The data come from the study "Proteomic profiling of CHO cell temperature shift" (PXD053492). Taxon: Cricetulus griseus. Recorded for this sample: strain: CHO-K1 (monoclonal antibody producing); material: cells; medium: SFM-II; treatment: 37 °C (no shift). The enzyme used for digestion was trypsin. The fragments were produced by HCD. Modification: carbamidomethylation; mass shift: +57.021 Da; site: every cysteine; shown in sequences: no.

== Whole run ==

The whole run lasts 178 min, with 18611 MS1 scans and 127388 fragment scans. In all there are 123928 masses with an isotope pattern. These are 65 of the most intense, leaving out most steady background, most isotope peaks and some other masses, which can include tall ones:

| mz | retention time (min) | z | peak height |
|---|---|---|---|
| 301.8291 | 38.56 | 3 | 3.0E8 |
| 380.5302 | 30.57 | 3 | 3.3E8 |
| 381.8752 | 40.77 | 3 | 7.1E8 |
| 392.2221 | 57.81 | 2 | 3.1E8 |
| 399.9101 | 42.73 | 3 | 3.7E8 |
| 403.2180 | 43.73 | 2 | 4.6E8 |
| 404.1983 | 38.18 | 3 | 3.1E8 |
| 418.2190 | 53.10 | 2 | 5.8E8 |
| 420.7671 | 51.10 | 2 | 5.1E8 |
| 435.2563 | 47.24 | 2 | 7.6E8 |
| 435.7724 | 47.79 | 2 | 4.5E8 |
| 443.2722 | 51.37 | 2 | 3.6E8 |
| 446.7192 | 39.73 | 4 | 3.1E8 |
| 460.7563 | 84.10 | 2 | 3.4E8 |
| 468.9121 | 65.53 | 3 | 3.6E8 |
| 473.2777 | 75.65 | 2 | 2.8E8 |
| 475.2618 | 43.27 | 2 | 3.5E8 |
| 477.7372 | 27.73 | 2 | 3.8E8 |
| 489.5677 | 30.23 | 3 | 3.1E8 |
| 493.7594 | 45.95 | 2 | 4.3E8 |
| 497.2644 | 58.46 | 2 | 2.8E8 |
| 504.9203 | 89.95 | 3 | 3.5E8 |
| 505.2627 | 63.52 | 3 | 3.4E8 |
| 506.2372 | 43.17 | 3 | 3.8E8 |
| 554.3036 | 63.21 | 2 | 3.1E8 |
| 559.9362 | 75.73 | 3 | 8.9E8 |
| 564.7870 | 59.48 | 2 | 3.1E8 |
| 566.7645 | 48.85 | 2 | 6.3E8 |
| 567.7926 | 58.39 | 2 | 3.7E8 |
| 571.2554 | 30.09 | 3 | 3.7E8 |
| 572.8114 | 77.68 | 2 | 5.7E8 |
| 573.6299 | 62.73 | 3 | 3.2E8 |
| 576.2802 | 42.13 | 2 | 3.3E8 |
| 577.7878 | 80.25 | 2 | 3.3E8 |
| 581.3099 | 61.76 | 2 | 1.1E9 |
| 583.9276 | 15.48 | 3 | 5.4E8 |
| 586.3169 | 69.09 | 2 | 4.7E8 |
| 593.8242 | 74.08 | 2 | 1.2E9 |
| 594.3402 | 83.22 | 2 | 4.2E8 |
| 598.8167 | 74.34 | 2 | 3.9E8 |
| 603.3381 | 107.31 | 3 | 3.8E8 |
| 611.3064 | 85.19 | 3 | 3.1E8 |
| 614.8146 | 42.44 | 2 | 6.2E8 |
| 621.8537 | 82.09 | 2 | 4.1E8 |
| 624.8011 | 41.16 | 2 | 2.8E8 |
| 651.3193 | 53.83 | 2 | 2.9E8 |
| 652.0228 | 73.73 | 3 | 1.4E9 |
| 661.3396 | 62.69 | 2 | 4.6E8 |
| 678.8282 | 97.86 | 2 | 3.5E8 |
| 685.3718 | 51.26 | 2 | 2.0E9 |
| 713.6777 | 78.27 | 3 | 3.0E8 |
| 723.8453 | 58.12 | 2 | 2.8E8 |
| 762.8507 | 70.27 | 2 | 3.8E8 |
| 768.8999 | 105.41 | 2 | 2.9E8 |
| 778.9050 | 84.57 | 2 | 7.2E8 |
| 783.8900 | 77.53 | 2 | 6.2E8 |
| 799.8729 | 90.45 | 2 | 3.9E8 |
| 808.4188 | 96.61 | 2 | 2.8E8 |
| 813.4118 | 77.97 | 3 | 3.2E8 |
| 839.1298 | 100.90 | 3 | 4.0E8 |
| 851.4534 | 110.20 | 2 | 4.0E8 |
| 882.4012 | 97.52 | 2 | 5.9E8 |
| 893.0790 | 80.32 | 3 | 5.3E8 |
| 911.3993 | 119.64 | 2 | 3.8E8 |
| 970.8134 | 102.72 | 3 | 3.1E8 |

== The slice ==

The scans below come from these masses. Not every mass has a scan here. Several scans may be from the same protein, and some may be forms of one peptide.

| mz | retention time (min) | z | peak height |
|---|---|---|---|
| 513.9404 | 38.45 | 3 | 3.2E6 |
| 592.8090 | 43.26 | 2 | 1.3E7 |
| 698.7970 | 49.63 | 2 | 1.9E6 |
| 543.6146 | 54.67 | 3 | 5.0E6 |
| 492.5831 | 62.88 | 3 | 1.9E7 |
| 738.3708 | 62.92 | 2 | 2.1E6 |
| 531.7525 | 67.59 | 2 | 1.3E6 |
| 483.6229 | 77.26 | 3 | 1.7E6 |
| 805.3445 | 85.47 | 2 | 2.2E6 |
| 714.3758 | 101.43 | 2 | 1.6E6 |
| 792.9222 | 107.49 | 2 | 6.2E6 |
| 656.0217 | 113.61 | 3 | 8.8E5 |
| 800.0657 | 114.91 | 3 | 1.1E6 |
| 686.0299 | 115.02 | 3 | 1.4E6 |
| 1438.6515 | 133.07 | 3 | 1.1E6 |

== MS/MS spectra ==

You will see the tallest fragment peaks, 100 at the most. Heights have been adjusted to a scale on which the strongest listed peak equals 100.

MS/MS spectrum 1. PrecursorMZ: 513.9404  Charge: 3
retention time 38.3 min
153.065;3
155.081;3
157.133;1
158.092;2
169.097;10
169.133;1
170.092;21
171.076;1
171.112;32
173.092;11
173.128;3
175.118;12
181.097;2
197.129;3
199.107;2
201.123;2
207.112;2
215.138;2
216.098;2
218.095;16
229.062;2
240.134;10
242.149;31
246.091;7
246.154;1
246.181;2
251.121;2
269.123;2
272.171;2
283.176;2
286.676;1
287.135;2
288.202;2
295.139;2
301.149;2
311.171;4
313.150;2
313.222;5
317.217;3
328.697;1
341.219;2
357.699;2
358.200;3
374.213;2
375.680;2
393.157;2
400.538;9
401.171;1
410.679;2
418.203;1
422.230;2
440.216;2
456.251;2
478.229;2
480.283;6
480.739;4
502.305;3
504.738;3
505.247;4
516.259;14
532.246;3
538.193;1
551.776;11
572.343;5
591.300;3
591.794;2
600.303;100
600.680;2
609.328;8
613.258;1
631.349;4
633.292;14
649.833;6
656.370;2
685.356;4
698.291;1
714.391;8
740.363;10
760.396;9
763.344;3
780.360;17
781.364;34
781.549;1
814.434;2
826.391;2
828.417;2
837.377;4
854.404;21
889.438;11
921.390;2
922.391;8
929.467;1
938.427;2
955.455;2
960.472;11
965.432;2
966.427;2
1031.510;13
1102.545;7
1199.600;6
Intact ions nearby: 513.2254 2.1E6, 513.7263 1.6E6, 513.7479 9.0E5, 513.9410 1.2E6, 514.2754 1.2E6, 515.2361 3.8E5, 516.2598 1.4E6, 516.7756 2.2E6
Best candidate: AVAVPAAAEEEKQAR - secure
Assigned peaks: 158.092 = y_1-NH3; 169.097 = int PA; 169.133 = int VP-CO; 171.112 = b_2; 175.118 = y_1; 197.129 = int VP; 240.134 = int PAA; 242.149 = b_3; 246.154 = y_2; 311.171 = int PAAA; 313.222 = a_4; 341.219 = b_4; 374.213 = y_3; 440.216 = int PAAAE; 480.739 = y_8++; 502.305 = y_4; 516.259 = y_9++; 551.776 = y_10++; 591.300 = y_11-H2O++; 591.794 = y_11-NH3++; 600.303 = y_11++; 631.349 = y_5; 649.833 = y_12++; 685.356 = y_13++; 760.396 = y_6; 889.438 = y_7; 960.472 = y_8; 1031.510 = y_9; 1102.545 = y_10; 1199.600 = y_11
Probably mixed in: ATNMEYAVK, charge 2, m/z 513.75; its peaks: 173.092 = b_2; 246.181 = y_2; 287.135 = b_3; 317.217 = y_3; 480.283 = y_4; 740.363 = y_6; 854.404 = y_7; 955.455 = y_8

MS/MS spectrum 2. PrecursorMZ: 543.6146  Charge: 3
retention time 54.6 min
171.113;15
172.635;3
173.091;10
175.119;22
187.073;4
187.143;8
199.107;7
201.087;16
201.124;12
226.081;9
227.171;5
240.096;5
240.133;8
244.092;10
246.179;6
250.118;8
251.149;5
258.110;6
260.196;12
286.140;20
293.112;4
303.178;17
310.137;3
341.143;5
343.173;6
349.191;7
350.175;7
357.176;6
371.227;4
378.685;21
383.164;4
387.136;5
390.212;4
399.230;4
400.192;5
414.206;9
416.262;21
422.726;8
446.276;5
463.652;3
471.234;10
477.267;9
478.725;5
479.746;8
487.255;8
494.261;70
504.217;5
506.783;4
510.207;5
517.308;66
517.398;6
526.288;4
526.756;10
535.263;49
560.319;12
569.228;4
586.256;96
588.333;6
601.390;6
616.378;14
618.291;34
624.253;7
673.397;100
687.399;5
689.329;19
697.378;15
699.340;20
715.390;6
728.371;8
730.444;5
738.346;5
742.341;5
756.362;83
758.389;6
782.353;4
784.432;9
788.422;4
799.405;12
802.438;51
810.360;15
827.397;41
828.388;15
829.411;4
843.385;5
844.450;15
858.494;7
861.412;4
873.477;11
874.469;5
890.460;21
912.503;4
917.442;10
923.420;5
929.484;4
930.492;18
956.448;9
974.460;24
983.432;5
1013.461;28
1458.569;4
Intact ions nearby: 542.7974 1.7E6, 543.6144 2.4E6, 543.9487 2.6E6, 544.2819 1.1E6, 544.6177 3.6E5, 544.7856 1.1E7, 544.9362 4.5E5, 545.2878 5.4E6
Best candidate: RADGADLGAEGVTLQR - secure
Assigned peaks: 171.113 = int LG; 173.091 = int AE-CO; 175.119 = y_1; 187.073 = int AD; 201.087 = int AE; 201.124 = int VT; 240.096 = int GAE-H2O; 258.110 = int GAE; 286.140 = int DLG; 303.178 = y_2; 343.173 = b_3; 350.175 = b_7++; 357.176 = int GADL; 371.227 = int GVTL; 378.685 = b_8++; 383.164 = b_4-NH3; 399.230 = y_3-NH3; 400.192 = b_4; 414.206 = b_9++; 416.262 = y_3; 471.234 = b_5; 478.725 = b_10++; 517.308 = y_4; 569.228 = b_6-NH3; 586.256 = b_6; 616.378 = y_5; 673.397 = y_6; 699.340 = b_7; 728.371 = a_8; 738.346 = b_8-H2O; 756.362 = b_8; 784.432 = y_7-H2O; 799.405 = a_9; 802.438 = y_7; 827.397 = b_9; 873.477 = y_8; 930.492 = y_9; 956.448 = b_10; 1013.461 = b_11
Probably mixed in: ENFHNWLK, charge 2, m/z 544.27; its peaks: 244.092 = b_2; 260.196 = y_2; 446.276 = y_3; 560.319 = y_4; 697.378 = y_5; 844.450 = y_6

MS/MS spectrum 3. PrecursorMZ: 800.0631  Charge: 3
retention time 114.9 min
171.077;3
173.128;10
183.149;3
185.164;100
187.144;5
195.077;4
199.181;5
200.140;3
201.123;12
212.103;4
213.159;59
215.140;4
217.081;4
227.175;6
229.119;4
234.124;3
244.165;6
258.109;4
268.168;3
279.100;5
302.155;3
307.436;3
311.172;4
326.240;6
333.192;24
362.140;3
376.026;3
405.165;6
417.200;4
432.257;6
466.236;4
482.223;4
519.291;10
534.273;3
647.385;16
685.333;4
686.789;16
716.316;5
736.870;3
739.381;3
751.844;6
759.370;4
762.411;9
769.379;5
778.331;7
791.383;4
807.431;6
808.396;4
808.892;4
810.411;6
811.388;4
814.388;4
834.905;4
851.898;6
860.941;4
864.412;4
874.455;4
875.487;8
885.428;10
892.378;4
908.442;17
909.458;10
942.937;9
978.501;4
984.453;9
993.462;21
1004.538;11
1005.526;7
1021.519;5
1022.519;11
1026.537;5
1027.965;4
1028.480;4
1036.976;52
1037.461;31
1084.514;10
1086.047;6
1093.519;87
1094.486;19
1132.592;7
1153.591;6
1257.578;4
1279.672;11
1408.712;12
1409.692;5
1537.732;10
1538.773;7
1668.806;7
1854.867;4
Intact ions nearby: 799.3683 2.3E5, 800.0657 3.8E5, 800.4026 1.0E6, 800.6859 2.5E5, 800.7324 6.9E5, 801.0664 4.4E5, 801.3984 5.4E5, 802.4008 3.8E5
Best candidate: VILSTDTMEEFQELDKSVWK - secure
Assigned peaks: 173.128 = int LS-CO; 185.164 = a_2; 199.181 = int IL-CO; 201.123 = int LS; 213.159 = b_2; 217.081 = int TD; 227.175 = int IL; 229.119 = int LD; 258.109 = int QE; 326.240 = b_3; 333.192 = y_2; 362.140 = int TME; 417.200 = int LSTD; 432.257 = y_3; 519.291 = y_4; 647.385 = y_5; 762.411 = y_6; 769.379 = y_12++; 834.905 = y_13++; 875.487 = y_7; 885.428 = y_14++; 942.937 = y_15++; 984.453 = y_16-H2O++; 993.462 = y_16++; 1004.538 = y_8; 1027.965 = y_17-H2O++; 1028.480 = y_17-NH3++; 1036.976 = y_17++; 1084.514 = y_18-H2O++; 1093.519 = y_18++; 1132.592 = y_9; 1279.672 = y_10; 1408.712 = y_11; 1537.732 = y_12; 1668.806 = y_13

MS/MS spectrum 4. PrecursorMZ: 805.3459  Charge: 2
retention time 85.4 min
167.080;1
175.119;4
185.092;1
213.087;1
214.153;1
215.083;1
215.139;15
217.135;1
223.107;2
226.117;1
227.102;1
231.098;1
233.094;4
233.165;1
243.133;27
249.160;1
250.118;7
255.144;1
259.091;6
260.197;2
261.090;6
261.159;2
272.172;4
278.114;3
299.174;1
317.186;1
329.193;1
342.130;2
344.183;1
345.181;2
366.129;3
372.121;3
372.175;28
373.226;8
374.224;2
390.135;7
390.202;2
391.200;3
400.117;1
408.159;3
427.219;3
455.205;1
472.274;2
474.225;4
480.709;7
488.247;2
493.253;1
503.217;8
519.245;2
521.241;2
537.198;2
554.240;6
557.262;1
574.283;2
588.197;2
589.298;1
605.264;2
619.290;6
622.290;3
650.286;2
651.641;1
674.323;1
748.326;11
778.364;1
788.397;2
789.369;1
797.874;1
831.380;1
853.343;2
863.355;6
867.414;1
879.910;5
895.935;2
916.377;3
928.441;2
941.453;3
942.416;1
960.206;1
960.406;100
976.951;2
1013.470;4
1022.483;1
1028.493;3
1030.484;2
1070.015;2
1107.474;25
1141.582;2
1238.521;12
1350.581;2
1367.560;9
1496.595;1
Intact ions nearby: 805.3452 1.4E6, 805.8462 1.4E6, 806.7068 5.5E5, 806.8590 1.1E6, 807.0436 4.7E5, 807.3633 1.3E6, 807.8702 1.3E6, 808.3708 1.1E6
Best candidate: LEEMFPDEMDTPR - secure
Assigned peaks: 175.119 = y_1; 185.092 = int PD-CO; 213.087 = int PD; 215.139 = a_2; 231.098 = int EE-CO; 233.094 = int EM-CO; 243.133 = b_2; 255.144 = y_2-NH3; 259.091 = int EE; 261.090 = int EM; 272.172 = y_2; 342.130 = int PDE; 344.183 = a_3; 372.121 = int EEM-H2O; 372.175 = b_3; 390.135 = int EEM; 408.159 = int EMF; 480.709 = y_8++; 488.247 = y_4; 503.217 = b_4; 537.198 = int EEMF; 554.240 = y_9++; 588.197 = int PDEMD; 619.290 = y_5; 622.290 = a_5; 650.286 = b_5; 748.326 = y_6; 863.355 = y_7; 960.406 = y_8; 1107.474 = y_9; 1238.521 = y_10; 1367.560 = y_11; 1496.595 = y_12

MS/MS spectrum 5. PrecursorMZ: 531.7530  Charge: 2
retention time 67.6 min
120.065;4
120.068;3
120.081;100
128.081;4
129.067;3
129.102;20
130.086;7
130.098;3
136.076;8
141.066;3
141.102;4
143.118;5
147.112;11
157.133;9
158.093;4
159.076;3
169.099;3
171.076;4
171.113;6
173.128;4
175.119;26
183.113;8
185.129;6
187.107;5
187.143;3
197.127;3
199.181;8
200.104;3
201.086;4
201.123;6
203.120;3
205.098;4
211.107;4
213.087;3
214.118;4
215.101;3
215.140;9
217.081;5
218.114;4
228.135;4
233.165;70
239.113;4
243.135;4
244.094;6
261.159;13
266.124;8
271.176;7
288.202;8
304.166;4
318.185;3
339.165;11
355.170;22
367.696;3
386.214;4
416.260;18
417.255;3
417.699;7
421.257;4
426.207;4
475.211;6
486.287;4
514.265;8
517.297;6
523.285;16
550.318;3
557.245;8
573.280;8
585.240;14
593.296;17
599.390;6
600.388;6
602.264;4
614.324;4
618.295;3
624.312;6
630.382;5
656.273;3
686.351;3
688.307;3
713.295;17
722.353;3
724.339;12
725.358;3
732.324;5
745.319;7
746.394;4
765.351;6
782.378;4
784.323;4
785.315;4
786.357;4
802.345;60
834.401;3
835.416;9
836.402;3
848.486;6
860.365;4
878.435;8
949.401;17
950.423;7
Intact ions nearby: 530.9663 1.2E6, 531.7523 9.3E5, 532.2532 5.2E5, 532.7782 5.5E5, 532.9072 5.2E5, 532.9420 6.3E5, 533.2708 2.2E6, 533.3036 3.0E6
Best candidate: LFGGDFAHQA - secure
Assigned peaks: 120.081 = immonium F; 200.104 = y_2-H2O; 201.086 = y_2-NH3; 218.114 = y_2; 233.165 = a_2; 261.159 = b_2; 318.185 = b_3; 355.170 = y_3; 426.207 = y_4; 475.211 = y_9++; 573.280 = y_5; 688.307 = y_6; 745.319 = y_7; 784.323 = y_8-H2O; 785.315 = y_8-NH3; 802.345 = y_8; 949.401 = y_9

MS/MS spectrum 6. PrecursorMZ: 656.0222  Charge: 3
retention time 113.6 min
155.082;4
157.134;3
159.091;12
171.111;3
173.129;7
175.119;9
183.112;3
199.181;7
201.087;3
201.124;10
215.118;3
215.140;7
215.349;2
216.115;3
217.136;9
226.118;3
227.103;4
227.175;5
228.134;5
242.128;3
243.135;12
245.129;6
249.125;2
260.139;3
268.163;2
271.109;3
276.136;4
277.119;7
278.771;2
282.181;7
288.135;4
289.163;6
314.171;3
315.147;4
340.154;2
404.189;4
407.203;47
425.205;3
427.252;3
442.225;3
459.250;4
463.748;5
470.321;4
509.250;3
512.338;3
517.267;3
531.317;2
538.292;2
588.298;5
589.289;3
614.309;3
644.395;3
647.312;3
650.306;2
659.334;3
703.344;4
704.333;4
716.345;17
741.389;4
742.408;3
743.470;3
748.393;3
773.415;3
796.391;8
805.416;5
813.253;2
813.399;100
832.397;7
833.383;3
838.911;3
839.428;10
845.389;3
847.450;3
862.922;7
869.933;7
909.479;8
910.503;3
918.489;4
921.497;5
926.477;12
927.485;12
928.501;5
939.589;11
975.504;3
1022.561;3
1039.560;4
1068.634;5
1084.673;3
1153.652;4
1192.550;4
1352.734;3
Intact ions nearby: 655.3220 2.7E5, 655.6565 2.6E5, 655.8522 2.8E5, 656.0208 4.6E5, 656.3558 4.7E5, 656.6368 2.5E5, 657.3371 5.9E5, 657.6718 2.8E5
Best candidate: LSVWQAELLLPGAEFHR - secure
Assigned peaks: 155.082 = int PG; 159.091 = immonium W; 173.129 = a_2; 175.119 = y_1; 183.112 = b_2-H2O; 199.181 = int LL-CO; 201.087 = int AE; 201.124 = b_2; 215.140 = int EL-CO; 226.118 = int PGA; 227.175 = int LL; 243.135 = int EL; 249.125 = int EF-CO; 268.163 = int LPG; 277.119 = int EF; 282.181 = b_3-H2O; 314.171 = int AEL; 315.147 = int WQ; 407.203 = y_7++; 427.252 = int AELL; 442.225 = y_3-NH3; 459.250 = y_3; 463.748 = y_8++; 588.298 = y_4; 659.334 = y_5; 716.345 = y_6; 796.391 = b_7-H2O; 813.399 = y_7; 909.479 = b_8-H2O; 918.489 = y_16-NH3++; 926.477 = y_8; 927.485 = b_8; 1022.561 = b_9-H2O; 1039.560 = y_9; 1153.652 = b_10; 1352.734 = y_12

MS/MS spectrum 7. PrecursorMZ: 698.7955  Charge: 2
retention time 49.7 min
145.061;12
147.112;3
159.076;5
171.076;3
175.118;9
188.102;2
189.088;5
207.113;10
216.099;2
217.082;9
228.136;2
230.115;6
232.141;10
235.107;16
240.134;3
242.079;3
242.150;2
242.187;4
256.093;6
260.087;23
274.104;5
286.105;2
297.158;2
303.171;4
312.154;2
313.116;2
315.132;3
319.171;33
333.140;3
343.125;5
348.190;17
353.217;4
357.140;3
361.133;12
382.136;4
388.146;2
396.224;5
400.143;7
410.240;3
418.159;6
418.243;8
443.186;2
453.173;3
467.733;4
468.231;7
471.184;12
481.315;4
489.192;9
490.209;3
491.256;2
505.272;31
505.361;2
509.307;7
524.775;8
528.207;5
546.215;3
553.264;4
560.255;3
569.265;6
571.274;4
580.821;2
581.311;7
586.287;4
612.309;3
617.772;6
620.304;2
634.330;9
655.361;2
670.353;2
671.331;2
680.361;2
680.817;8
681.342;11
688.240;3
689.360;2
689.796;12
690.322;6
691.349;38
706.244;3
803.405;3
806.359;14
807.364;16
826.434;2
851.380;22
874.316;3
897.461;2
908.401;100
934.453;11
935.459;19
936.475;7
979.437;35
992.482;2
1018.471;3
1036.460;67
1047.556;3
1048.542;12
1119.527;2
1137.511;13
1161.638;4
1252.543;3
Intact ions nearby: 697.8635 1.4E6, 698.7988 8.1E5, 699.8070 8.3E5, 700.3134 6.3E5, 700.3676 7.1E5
Best candidate: SGDTGAGCWSVSGR - secure
Assigned peaks: 145.061 = b_2; 159.076 = int TG; 175.118 = y_1; 189.088 = int DT-CO; 217.082 = int DT; 230.115 = int TGA; 232.141 = y_2; 242.079 = b_3-H2O; 256.093 = int GDT-H2O; 260.087 = b_3; 274.104 = int GDT; 319.171 = y_3; 333.140 = a_4; 343.125 = b_4-H2O; 361.133 = b_4; 400.143 = b_5-H2O; 418.159 = b_5; 418.243 = y_4; 471.184 = b_6-H2O; 489.192 = b_6; 505.272 = y_5; 528.207 = b_7-H2O; 546.215 = b_7; 560.255 = y_11-H2O++; 617.772 = y_12-H2O++; 688.240 = b_8-H2O; 689.796 = precursor-H2O++; 691.349 = y_6; 706.244 = b_8; 851.380 = y_7; 874.316 = b_9-H2O; 908.401 = y_8; 979.437 = y_9; 1036.460 = y_10; 1137.511 = y_11; 1252.543 = y_12

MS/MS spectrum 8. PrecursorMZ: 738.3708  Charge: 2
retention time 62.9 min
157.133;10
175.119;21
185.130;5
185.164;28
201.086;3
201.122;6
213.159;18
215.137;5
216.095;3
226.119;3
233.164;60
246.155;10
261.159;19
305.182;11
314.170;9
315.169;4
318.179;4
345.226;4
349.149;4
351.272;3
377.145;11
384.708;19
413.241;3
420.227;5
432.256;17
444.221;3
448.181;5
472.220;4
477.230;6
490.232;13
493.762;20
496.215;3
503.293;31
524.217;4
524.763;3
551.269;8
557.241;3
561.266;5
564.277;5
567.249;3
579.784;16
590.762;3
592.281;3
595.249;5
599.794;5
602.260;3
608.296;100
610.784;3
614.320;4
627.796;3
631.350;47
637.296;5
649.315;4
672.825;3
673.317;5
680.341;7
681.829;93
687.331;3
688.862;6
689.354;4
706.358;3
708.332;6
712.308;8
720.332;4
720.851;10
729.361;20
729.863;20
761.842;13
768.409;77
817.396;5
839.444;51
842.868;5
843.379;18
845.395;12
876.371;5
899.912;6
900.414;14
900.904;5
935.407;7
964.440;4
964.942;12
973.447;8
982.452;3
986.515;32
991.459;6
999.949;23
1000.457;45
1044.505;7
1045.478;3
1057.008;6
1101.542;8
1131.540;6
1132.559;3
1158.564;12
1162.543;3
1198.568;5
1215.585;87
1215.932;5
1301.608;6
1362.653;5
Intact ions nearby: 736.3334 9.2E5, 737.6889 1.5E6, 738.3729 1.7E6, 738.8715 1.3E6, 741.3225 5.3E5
Compared with scan 5, the neutral mass is about 413.24 Da heavier. Shared peaks include scan 5's b_2 and b_3. Shifted by that mass: scan 5's y_2 to 631.350 (y_6 here), y_3 to 768.409 (y_7 here), y_4 to 839.444 (y_8 here), y_5 to 986.515 (y_9 here), y_6 to 1101.542 (y_10 here).
Best candidate: LFGGDFAHQASVAR - secure
Assigned peaks: 175.119 = y_1; 233.164 = a_2; 246.155 = y_2; 261.159 = b_2; 318.179 = b_3; 345.226 = y_3; 377.145 = int FGGD; 384.708 = y_7++; 420.227 = y_8++; 432.256 = y_4; 472.220 = b_5-H2O; 490.232 = b_5; 493.762 = y_9++; 503.293 = y_5; 551.269 = y_10++; 579.784 = y_11++; 608.296 = y_12++; 614.320 = y_6-NH3; 631.350 = y_6; 637.296 = b_6; 672.825 = y_13-H2O++; 673.317 = y_13-NH3++; 680.341 = a_7; 681.829 = y_13++; 708.332 = b_7; 729.361 = precursor-H2O++; 729.863 = precursor-NH3++; 768.409 = y_7; 817.396 = a_8; 839.444 = y_8; 845.395 = b_8; 973.447 = b_9; 986.515 = y_9; 1101.542 = y_10; 1158.564 = y_11; 1198.568 = y_12-NH3; 1215.585 = y_12; 1362.653 = y_13

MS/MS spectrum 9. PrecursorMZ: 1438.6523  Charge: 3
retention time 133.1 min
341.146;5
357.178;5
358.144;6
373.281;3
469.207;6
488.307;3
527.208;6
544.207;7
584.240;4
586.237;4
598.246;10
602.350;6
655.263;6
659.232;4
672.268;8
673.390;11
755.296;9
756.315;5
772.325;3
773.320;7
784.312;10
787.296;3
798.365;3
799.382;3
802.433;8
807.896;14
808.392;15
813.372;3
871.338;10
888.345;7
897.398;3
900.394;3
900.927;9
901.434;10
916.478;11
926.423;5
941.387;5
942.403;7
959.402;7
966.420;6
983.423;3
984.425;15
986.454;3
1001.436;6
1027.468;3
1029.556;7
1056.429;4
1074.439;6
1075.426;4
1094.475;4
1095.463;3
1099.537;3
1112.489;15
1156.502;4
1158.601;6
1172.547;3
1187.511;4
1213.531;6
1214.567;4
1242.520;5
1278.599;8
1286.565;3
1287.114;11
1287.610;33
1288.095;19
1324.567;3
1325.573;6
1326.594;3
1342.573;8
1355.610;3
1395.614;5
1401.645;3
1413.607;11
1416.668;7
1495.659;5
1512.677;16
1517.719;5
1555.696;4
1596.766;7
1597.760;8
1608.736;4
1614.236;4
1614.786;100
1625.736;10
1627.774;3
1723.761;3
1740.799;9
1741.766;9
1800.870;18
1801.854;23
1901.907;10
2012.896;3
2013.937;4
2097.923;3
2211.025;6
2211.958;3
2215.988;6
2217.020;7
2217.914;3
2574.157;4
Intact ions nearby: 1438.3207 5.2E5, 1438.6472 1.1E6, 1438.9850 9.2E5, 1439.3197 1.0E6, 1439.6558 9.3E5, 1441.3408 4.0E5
Best candidate: ADPDQQESLQTEAVLDPMEGEQ(deam)TWPTEEELNEANDLLK - favoured or ADPDQQESLQTEAVLDPMEGEQTWPTEEELNEANDLLK via the M+1 peak - outside chance
Assigned peaks for the leading candidate: 341.146 = int PDQ; 357.178 = int ELN; 358.144 = int PME; 373.281 = y_3; 488.307 = y_4; 527.208 = b_5; 544.207 = int PMEGE; 586.237 = int PTEEE; 598.246 = int PDQQE; 602.350 = y_5; 655.263 = b_6; 673.390 = y_6; 756.315 = a_7; 784.312 = b_7; 799.382 = y_14-NH3++; 802.433 = y_7; 807.896 = y_14++; 808.392 = y_14++ M+1; 871.338 = b_8; 900.927 = y_15++; 901.434 = y_15++ M+1; 916.478 = y_8; 966.420 = b_9-H2O; 984.425 = b_9; 1029.556 = y_9; 1094.475 = b_10-H2O; 1095.463 = b_10-NH3; 1112.489 = b_10; 1158.601 = y_10; 1213.531 = b_11; 1324.567 = b_12-H2O; 1342.573 = b_12; 1395.614 = b_13-H2O; 1401.645 = y_24++; 1413.607 = b_13; 1416.668 = y_12; 1495.659 = b_14-NH3; 1512.677 = b_14; 1517.719 = y_13; 1596.766 = y_14-H2O; 1597.760 = y_14-NH3; 1608.736 = b_15-NH3; 1614.786 = y_14; 1723.761 = b_16-NH3; 1740.799 = b_16; 1800.870 = y_15; 1901.907 = y_16; 2013.937 = y_17-NH3; 2097.923 = b_19; 2217.020 = y_19; 2574.157 = y_22

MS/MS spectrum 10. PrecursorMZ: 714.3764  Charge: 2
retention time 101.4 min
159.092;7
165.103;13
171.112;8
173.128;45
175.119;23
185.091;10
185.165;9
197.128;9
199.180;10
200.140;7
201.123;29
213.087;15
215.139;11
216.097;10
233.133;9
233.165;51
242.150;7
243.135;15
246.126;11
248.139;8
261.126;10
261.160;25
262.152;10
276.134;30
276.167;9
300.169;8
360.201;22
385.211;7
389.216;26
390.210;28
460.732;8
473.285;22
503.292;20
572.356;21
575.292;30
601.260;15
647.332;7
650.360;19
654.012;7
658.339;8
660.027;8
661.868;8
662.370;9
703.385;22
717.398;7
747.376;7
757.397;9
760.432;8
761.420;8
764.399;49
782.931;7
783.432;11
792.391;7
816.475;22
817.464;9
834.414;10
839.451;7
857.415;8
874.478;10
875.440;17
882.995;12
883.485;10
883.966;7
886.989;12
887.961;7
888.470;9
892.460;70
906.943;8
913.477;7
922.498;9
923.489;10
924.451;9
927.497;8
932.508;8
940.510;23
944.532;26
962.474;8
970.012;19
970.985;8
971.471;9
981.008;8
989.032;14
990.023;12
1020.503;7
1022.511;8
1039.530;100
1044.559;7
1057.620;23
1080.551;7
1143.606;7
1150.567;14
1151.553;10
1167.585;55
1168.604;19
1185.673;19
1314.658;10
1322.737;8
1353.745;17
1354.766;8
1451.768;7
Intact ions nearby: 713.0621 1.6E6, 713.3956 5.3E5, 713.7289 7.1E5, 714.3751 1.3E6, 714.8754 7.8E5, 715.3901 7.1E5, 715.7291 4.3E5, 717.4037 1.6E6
Best candidate: IFQFQNFINTR - secure
Assigned peaks: 175.119 = y_1; 233.165 = a_2; 261.160 = b_2; 276.167 = y_2; 389.216 = b_3; 390.210 = y_3; 503.292 = y_4; 575.292 = y_9-H2O++; 650.360 = y_5; 747.376 = y_6-NH3; 764.399 = y_6; 875.440 = y_7-NH3; 892.460 = y_7; 1022.511 = y_8-NH3; 1039.530 = y_8; 1150.567 = y_9-NH3; 1167.585 = y_9; 1314.658 = y_10

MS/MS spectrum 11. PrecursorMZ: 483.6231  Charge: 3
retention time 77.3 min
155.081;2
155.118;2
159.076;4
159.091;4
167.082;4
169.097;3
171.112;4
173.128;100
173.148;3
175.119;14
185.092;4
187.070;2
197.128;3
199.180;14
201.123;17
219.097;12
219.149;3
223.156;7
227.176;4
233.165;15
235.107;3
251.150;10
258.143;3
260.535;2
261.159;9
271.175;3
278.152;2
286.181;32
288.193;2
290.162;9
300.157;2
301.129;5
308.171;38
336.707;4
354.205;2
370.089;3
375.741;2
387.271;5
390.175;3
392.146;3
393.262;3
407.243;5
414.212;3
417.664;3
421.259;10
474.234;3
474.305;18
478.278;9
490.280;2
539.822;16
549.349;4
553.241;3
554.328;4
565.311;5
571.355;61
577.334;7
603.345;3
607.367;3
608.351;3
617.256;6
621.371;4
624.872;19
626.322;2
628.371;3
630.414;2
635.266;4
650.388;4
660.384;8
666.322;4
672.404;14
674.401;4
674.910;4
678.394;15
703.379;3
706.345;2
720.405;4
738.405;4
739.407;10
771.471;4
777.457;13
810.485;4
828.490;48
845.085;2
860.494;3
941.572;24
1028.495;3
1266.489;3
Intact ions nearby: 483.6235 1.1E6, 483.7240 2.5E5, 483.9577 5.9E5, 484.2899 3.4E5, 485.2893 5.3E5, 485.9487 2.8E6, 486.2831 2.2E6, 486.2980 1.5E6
Best candidate: TVGLHLGVTPSVLR - secure
Assigned peaks: 167.082 = int PS-H2O; 171.112 = int GL; 173.128 = a_2; 175.119 = y_1; 185.092 = int PS; 201.123 = b_2; 223.156 = int LH-CO; 251.150 = int LH; 258.143 = b_3; 271.175 = y_2-NH3; 286.181 = y_5++; 308.171 = int GLH; 336.707 = y_6++; 387.271 = y_3; 407.243 = int VGLH; 474.305 = y_4; 490.280 = b_5-H2O; 539.822 = y_10++; 554.328 = y_5-NH3; 571.355 = y_5; 621.371 = b_6; 624.872 = y_12++; 660.384 = b_7-H2O; 672.404 = y_6; 674.401 = y_13++; 678.394 = b_7; 771.471 = y_7; 777.457 = b_8; 810.485 = y_8-H2O; 828.490 = y_8; 860.494 = b_9-H2O; 941.572 = y_9

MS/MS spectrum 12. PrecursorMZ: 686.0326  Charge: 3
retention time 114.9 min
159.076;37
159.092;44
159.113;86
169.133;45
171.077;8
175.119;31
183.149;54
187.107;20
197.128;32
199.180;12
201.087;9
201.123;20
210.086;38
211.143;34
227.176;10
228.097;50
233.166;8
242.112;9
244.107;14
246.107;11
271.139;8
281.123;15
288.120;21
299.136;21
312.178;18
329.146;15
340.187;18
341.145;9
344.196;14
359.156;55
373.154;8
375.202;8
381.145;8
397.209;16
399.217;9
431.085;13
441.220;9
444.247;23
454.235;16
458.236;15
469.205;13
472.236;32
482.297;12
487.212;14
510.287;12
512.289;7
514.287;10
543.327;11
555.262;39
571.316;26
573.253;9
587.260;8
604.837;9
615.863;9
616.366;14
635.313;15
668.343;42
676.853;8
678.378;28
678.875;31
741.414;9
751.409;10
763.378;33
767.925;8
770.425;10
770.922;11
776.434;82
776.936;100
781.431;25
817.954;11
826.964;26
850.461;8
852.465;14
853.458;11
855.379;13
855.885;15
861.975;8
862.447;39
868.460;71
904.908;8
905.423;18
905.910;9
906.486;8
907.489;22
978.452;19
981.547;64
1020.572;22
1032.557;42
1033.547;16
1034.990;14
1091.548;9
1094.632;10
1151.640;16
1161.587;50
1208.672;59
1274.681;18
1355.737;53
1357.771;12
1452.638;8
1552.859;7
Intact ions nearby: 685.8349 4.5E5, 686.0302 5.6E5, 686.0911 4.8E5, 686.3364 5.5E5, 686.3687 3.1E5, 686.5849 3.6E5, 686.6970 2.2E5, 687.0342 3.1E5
Best candidate: GTSASTPVFGGILSLINEHR - secure
Assigned peaks: 159.076 = b_2; 175.119 = y_1; 228.097 = b_3-H2O; 246.107 = b_3; 299.136 = b_4-H2O; 312.178 = y_2; 344.196 = int PVF; 375.202 = int FGGI; 441.220 = y_3; 458.236 = int PVFGG; 487.212 = b_6-H2O; 555.262 = y_4; 604.837 = y_11++; 668.343 = y_5; 678.378 = y_12++; 678.875 = y_12++ M+1; 767.925 = y_14-NH3++; 776.434 = y_14++; 776.936 = y_14++ M+1; 781.431 = y_6; 817.954 = y_15-H2O++; 826.964 = y_15++; 850.461 = y_7-H2O; 861.975 = y_16-NH3++; 868.460 = y_7; 905.423 = b_10; 981.547 = y_8; 1094.632 = y_9; 1151.640 = y_10; 1208.672 = y_11; 1355.737 = y_12

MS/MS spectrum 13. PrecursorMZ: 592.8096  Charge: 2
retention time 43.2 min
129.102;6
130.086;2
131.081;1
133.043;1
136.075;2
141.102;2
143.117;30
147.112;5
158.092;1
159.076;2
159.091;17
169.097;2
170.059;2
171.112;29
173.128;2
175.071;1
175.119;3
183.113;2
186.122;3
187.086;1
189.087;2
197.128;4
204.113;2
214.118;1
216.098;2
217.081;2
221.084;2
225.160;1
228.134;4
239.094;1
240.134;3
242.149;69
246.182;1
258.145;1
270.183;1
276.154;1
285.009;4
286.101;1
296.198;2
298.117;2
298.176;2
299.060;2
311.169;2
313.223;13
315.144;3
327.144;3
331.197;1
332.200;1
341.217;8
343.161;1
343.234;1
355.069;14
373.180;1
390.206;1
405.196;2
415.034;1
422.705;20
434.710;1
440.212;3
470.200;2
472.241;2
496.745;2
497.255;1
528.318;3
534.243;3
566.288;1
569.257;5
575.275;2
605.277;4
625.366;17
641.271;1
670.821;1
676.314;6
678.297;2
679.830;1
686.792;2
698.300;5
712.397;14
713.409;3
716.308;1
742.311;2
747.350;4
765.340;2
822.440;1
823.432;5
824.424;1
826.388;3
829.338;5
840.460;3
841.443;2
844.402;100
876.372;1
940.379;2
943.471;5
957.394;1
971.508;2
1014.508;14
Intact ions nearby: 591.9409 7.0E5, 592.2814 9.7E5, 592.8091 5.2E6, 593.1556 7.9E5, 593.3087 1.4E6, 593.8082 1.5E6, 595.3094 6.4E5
Against scan 1, this peptide measures about 355.19 Da lighter. Recurring here: that scan's b_2, b_3 and b_4. Shifted by that mass: scan 1's y_4 to 147.112 (y_1 here), y_5 to 276.154 (y_2 here), y_6 to 405.196 (y_3 here), y_7 to 534.243 (y_4 here), y_8 to 605.277 (y_5 here).
Best candidate: AVAVPAAAEEEK - secure
Assigned peaks: 129.102 = y_1-H2O; 130.086 = y_1-NH3; 141.102 = int PA-CO; 143.117 = a_2; 147.112 = y_1; 169.097 = int PA; 171.112 = b_2; 197.128 = int VP; 214.118 = int AAA; 240.134 = int PAA; 242.149 = b_3; 258.145 = y_2-H2O; 276.154 = y_2; 311.169 = int PAAA; 313.223 = a_4; 341.217 = b_4; 343.161 = int AAAE; 405.196 = y_3; 422.705 = y_8++; 440.212 = int PAAAE; 472.241 = y_9++; 534.243 = y_4; 569.257 = int PAAAEE; 605.277 = y_5; 676.314 = y_6; 747.350 = y_7; 826.388 = y_8-H2O; 844.402 = y_8; 943.471 = y_9; 1014.508 = y_10

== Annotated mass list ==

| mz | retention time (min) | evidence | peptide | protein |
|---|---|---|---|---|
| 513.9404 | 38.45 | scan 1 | AVAVPAAAEEEKQAR | Slc7a5 |
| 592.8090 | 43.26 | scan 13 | AVAVPAAAEEEK | Slc7a5 |
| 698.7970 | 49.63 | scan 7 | SGDTGAGCWSVSGR | Tpp1 |
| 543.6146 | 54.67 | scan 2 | RADGADLGAEGVTLQR | Slc7a5 |
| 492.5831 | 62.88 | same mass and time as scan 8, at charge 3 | LFGGDFAHQASVAR | Tpp1 |
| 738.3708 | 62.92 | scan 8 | LFGGDFAHQASVAR | Tpp1 |
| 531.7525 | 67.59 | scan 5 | LFGGDFAHQA | Tpp1 |
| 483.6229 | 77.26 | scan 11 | TVGLHLGVTPSVLR | Tpp1 |
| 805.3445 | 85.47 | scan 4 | LEEMFPDEMDTPR | Tsr1 |
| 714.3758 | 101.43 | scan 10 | IFQFQNFINTR | Tsr1 |
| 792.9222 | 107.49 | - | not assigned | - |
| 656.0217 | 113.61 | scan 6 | LSVWQAELLLPGAEFHR | Tpp1 |
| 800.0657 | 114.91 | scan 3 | VILSTDTMEEFQELDKSVWK | Mitochondrial nucleoid factor 1 (G3I6V1) |
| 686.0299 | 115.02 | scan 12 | GTSASTPVFGGILSLINEHR | Tpp1 |
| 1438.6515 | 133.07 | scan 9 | ADPDQQESLQTEAVLDPMEGEQ(deam)TWPTEEELNEANDLLK (uncertain) | Tsr1 |

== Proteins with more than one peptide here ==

- Scans 1, 2 and 13: 3 peptides of Large neutral amino acids transporter small subunit 1 isoform X1 (Slc7a5, A0A8C2MQ76). These scans cover residues 10-24 and 32-47 of its 519 residues.
- Scans 4, 9 and 10: 3 peptides of Pre-rRNA-processing protein TSR1 homolog (Tsr1, A0A9J7GF57). These scans cover residues 428-465, 560-572 and 607-617 of its 884 residues.
- Scans 5, 6, 7, 8, 11 and 12: 6 peptides of Tripeptidyl-peptidase 1 (Tpp1, A0A9J7JBR7). These scans cover residues 133-149, 202-215, 255-268, 367-380 and 482-501 of its 572 residues.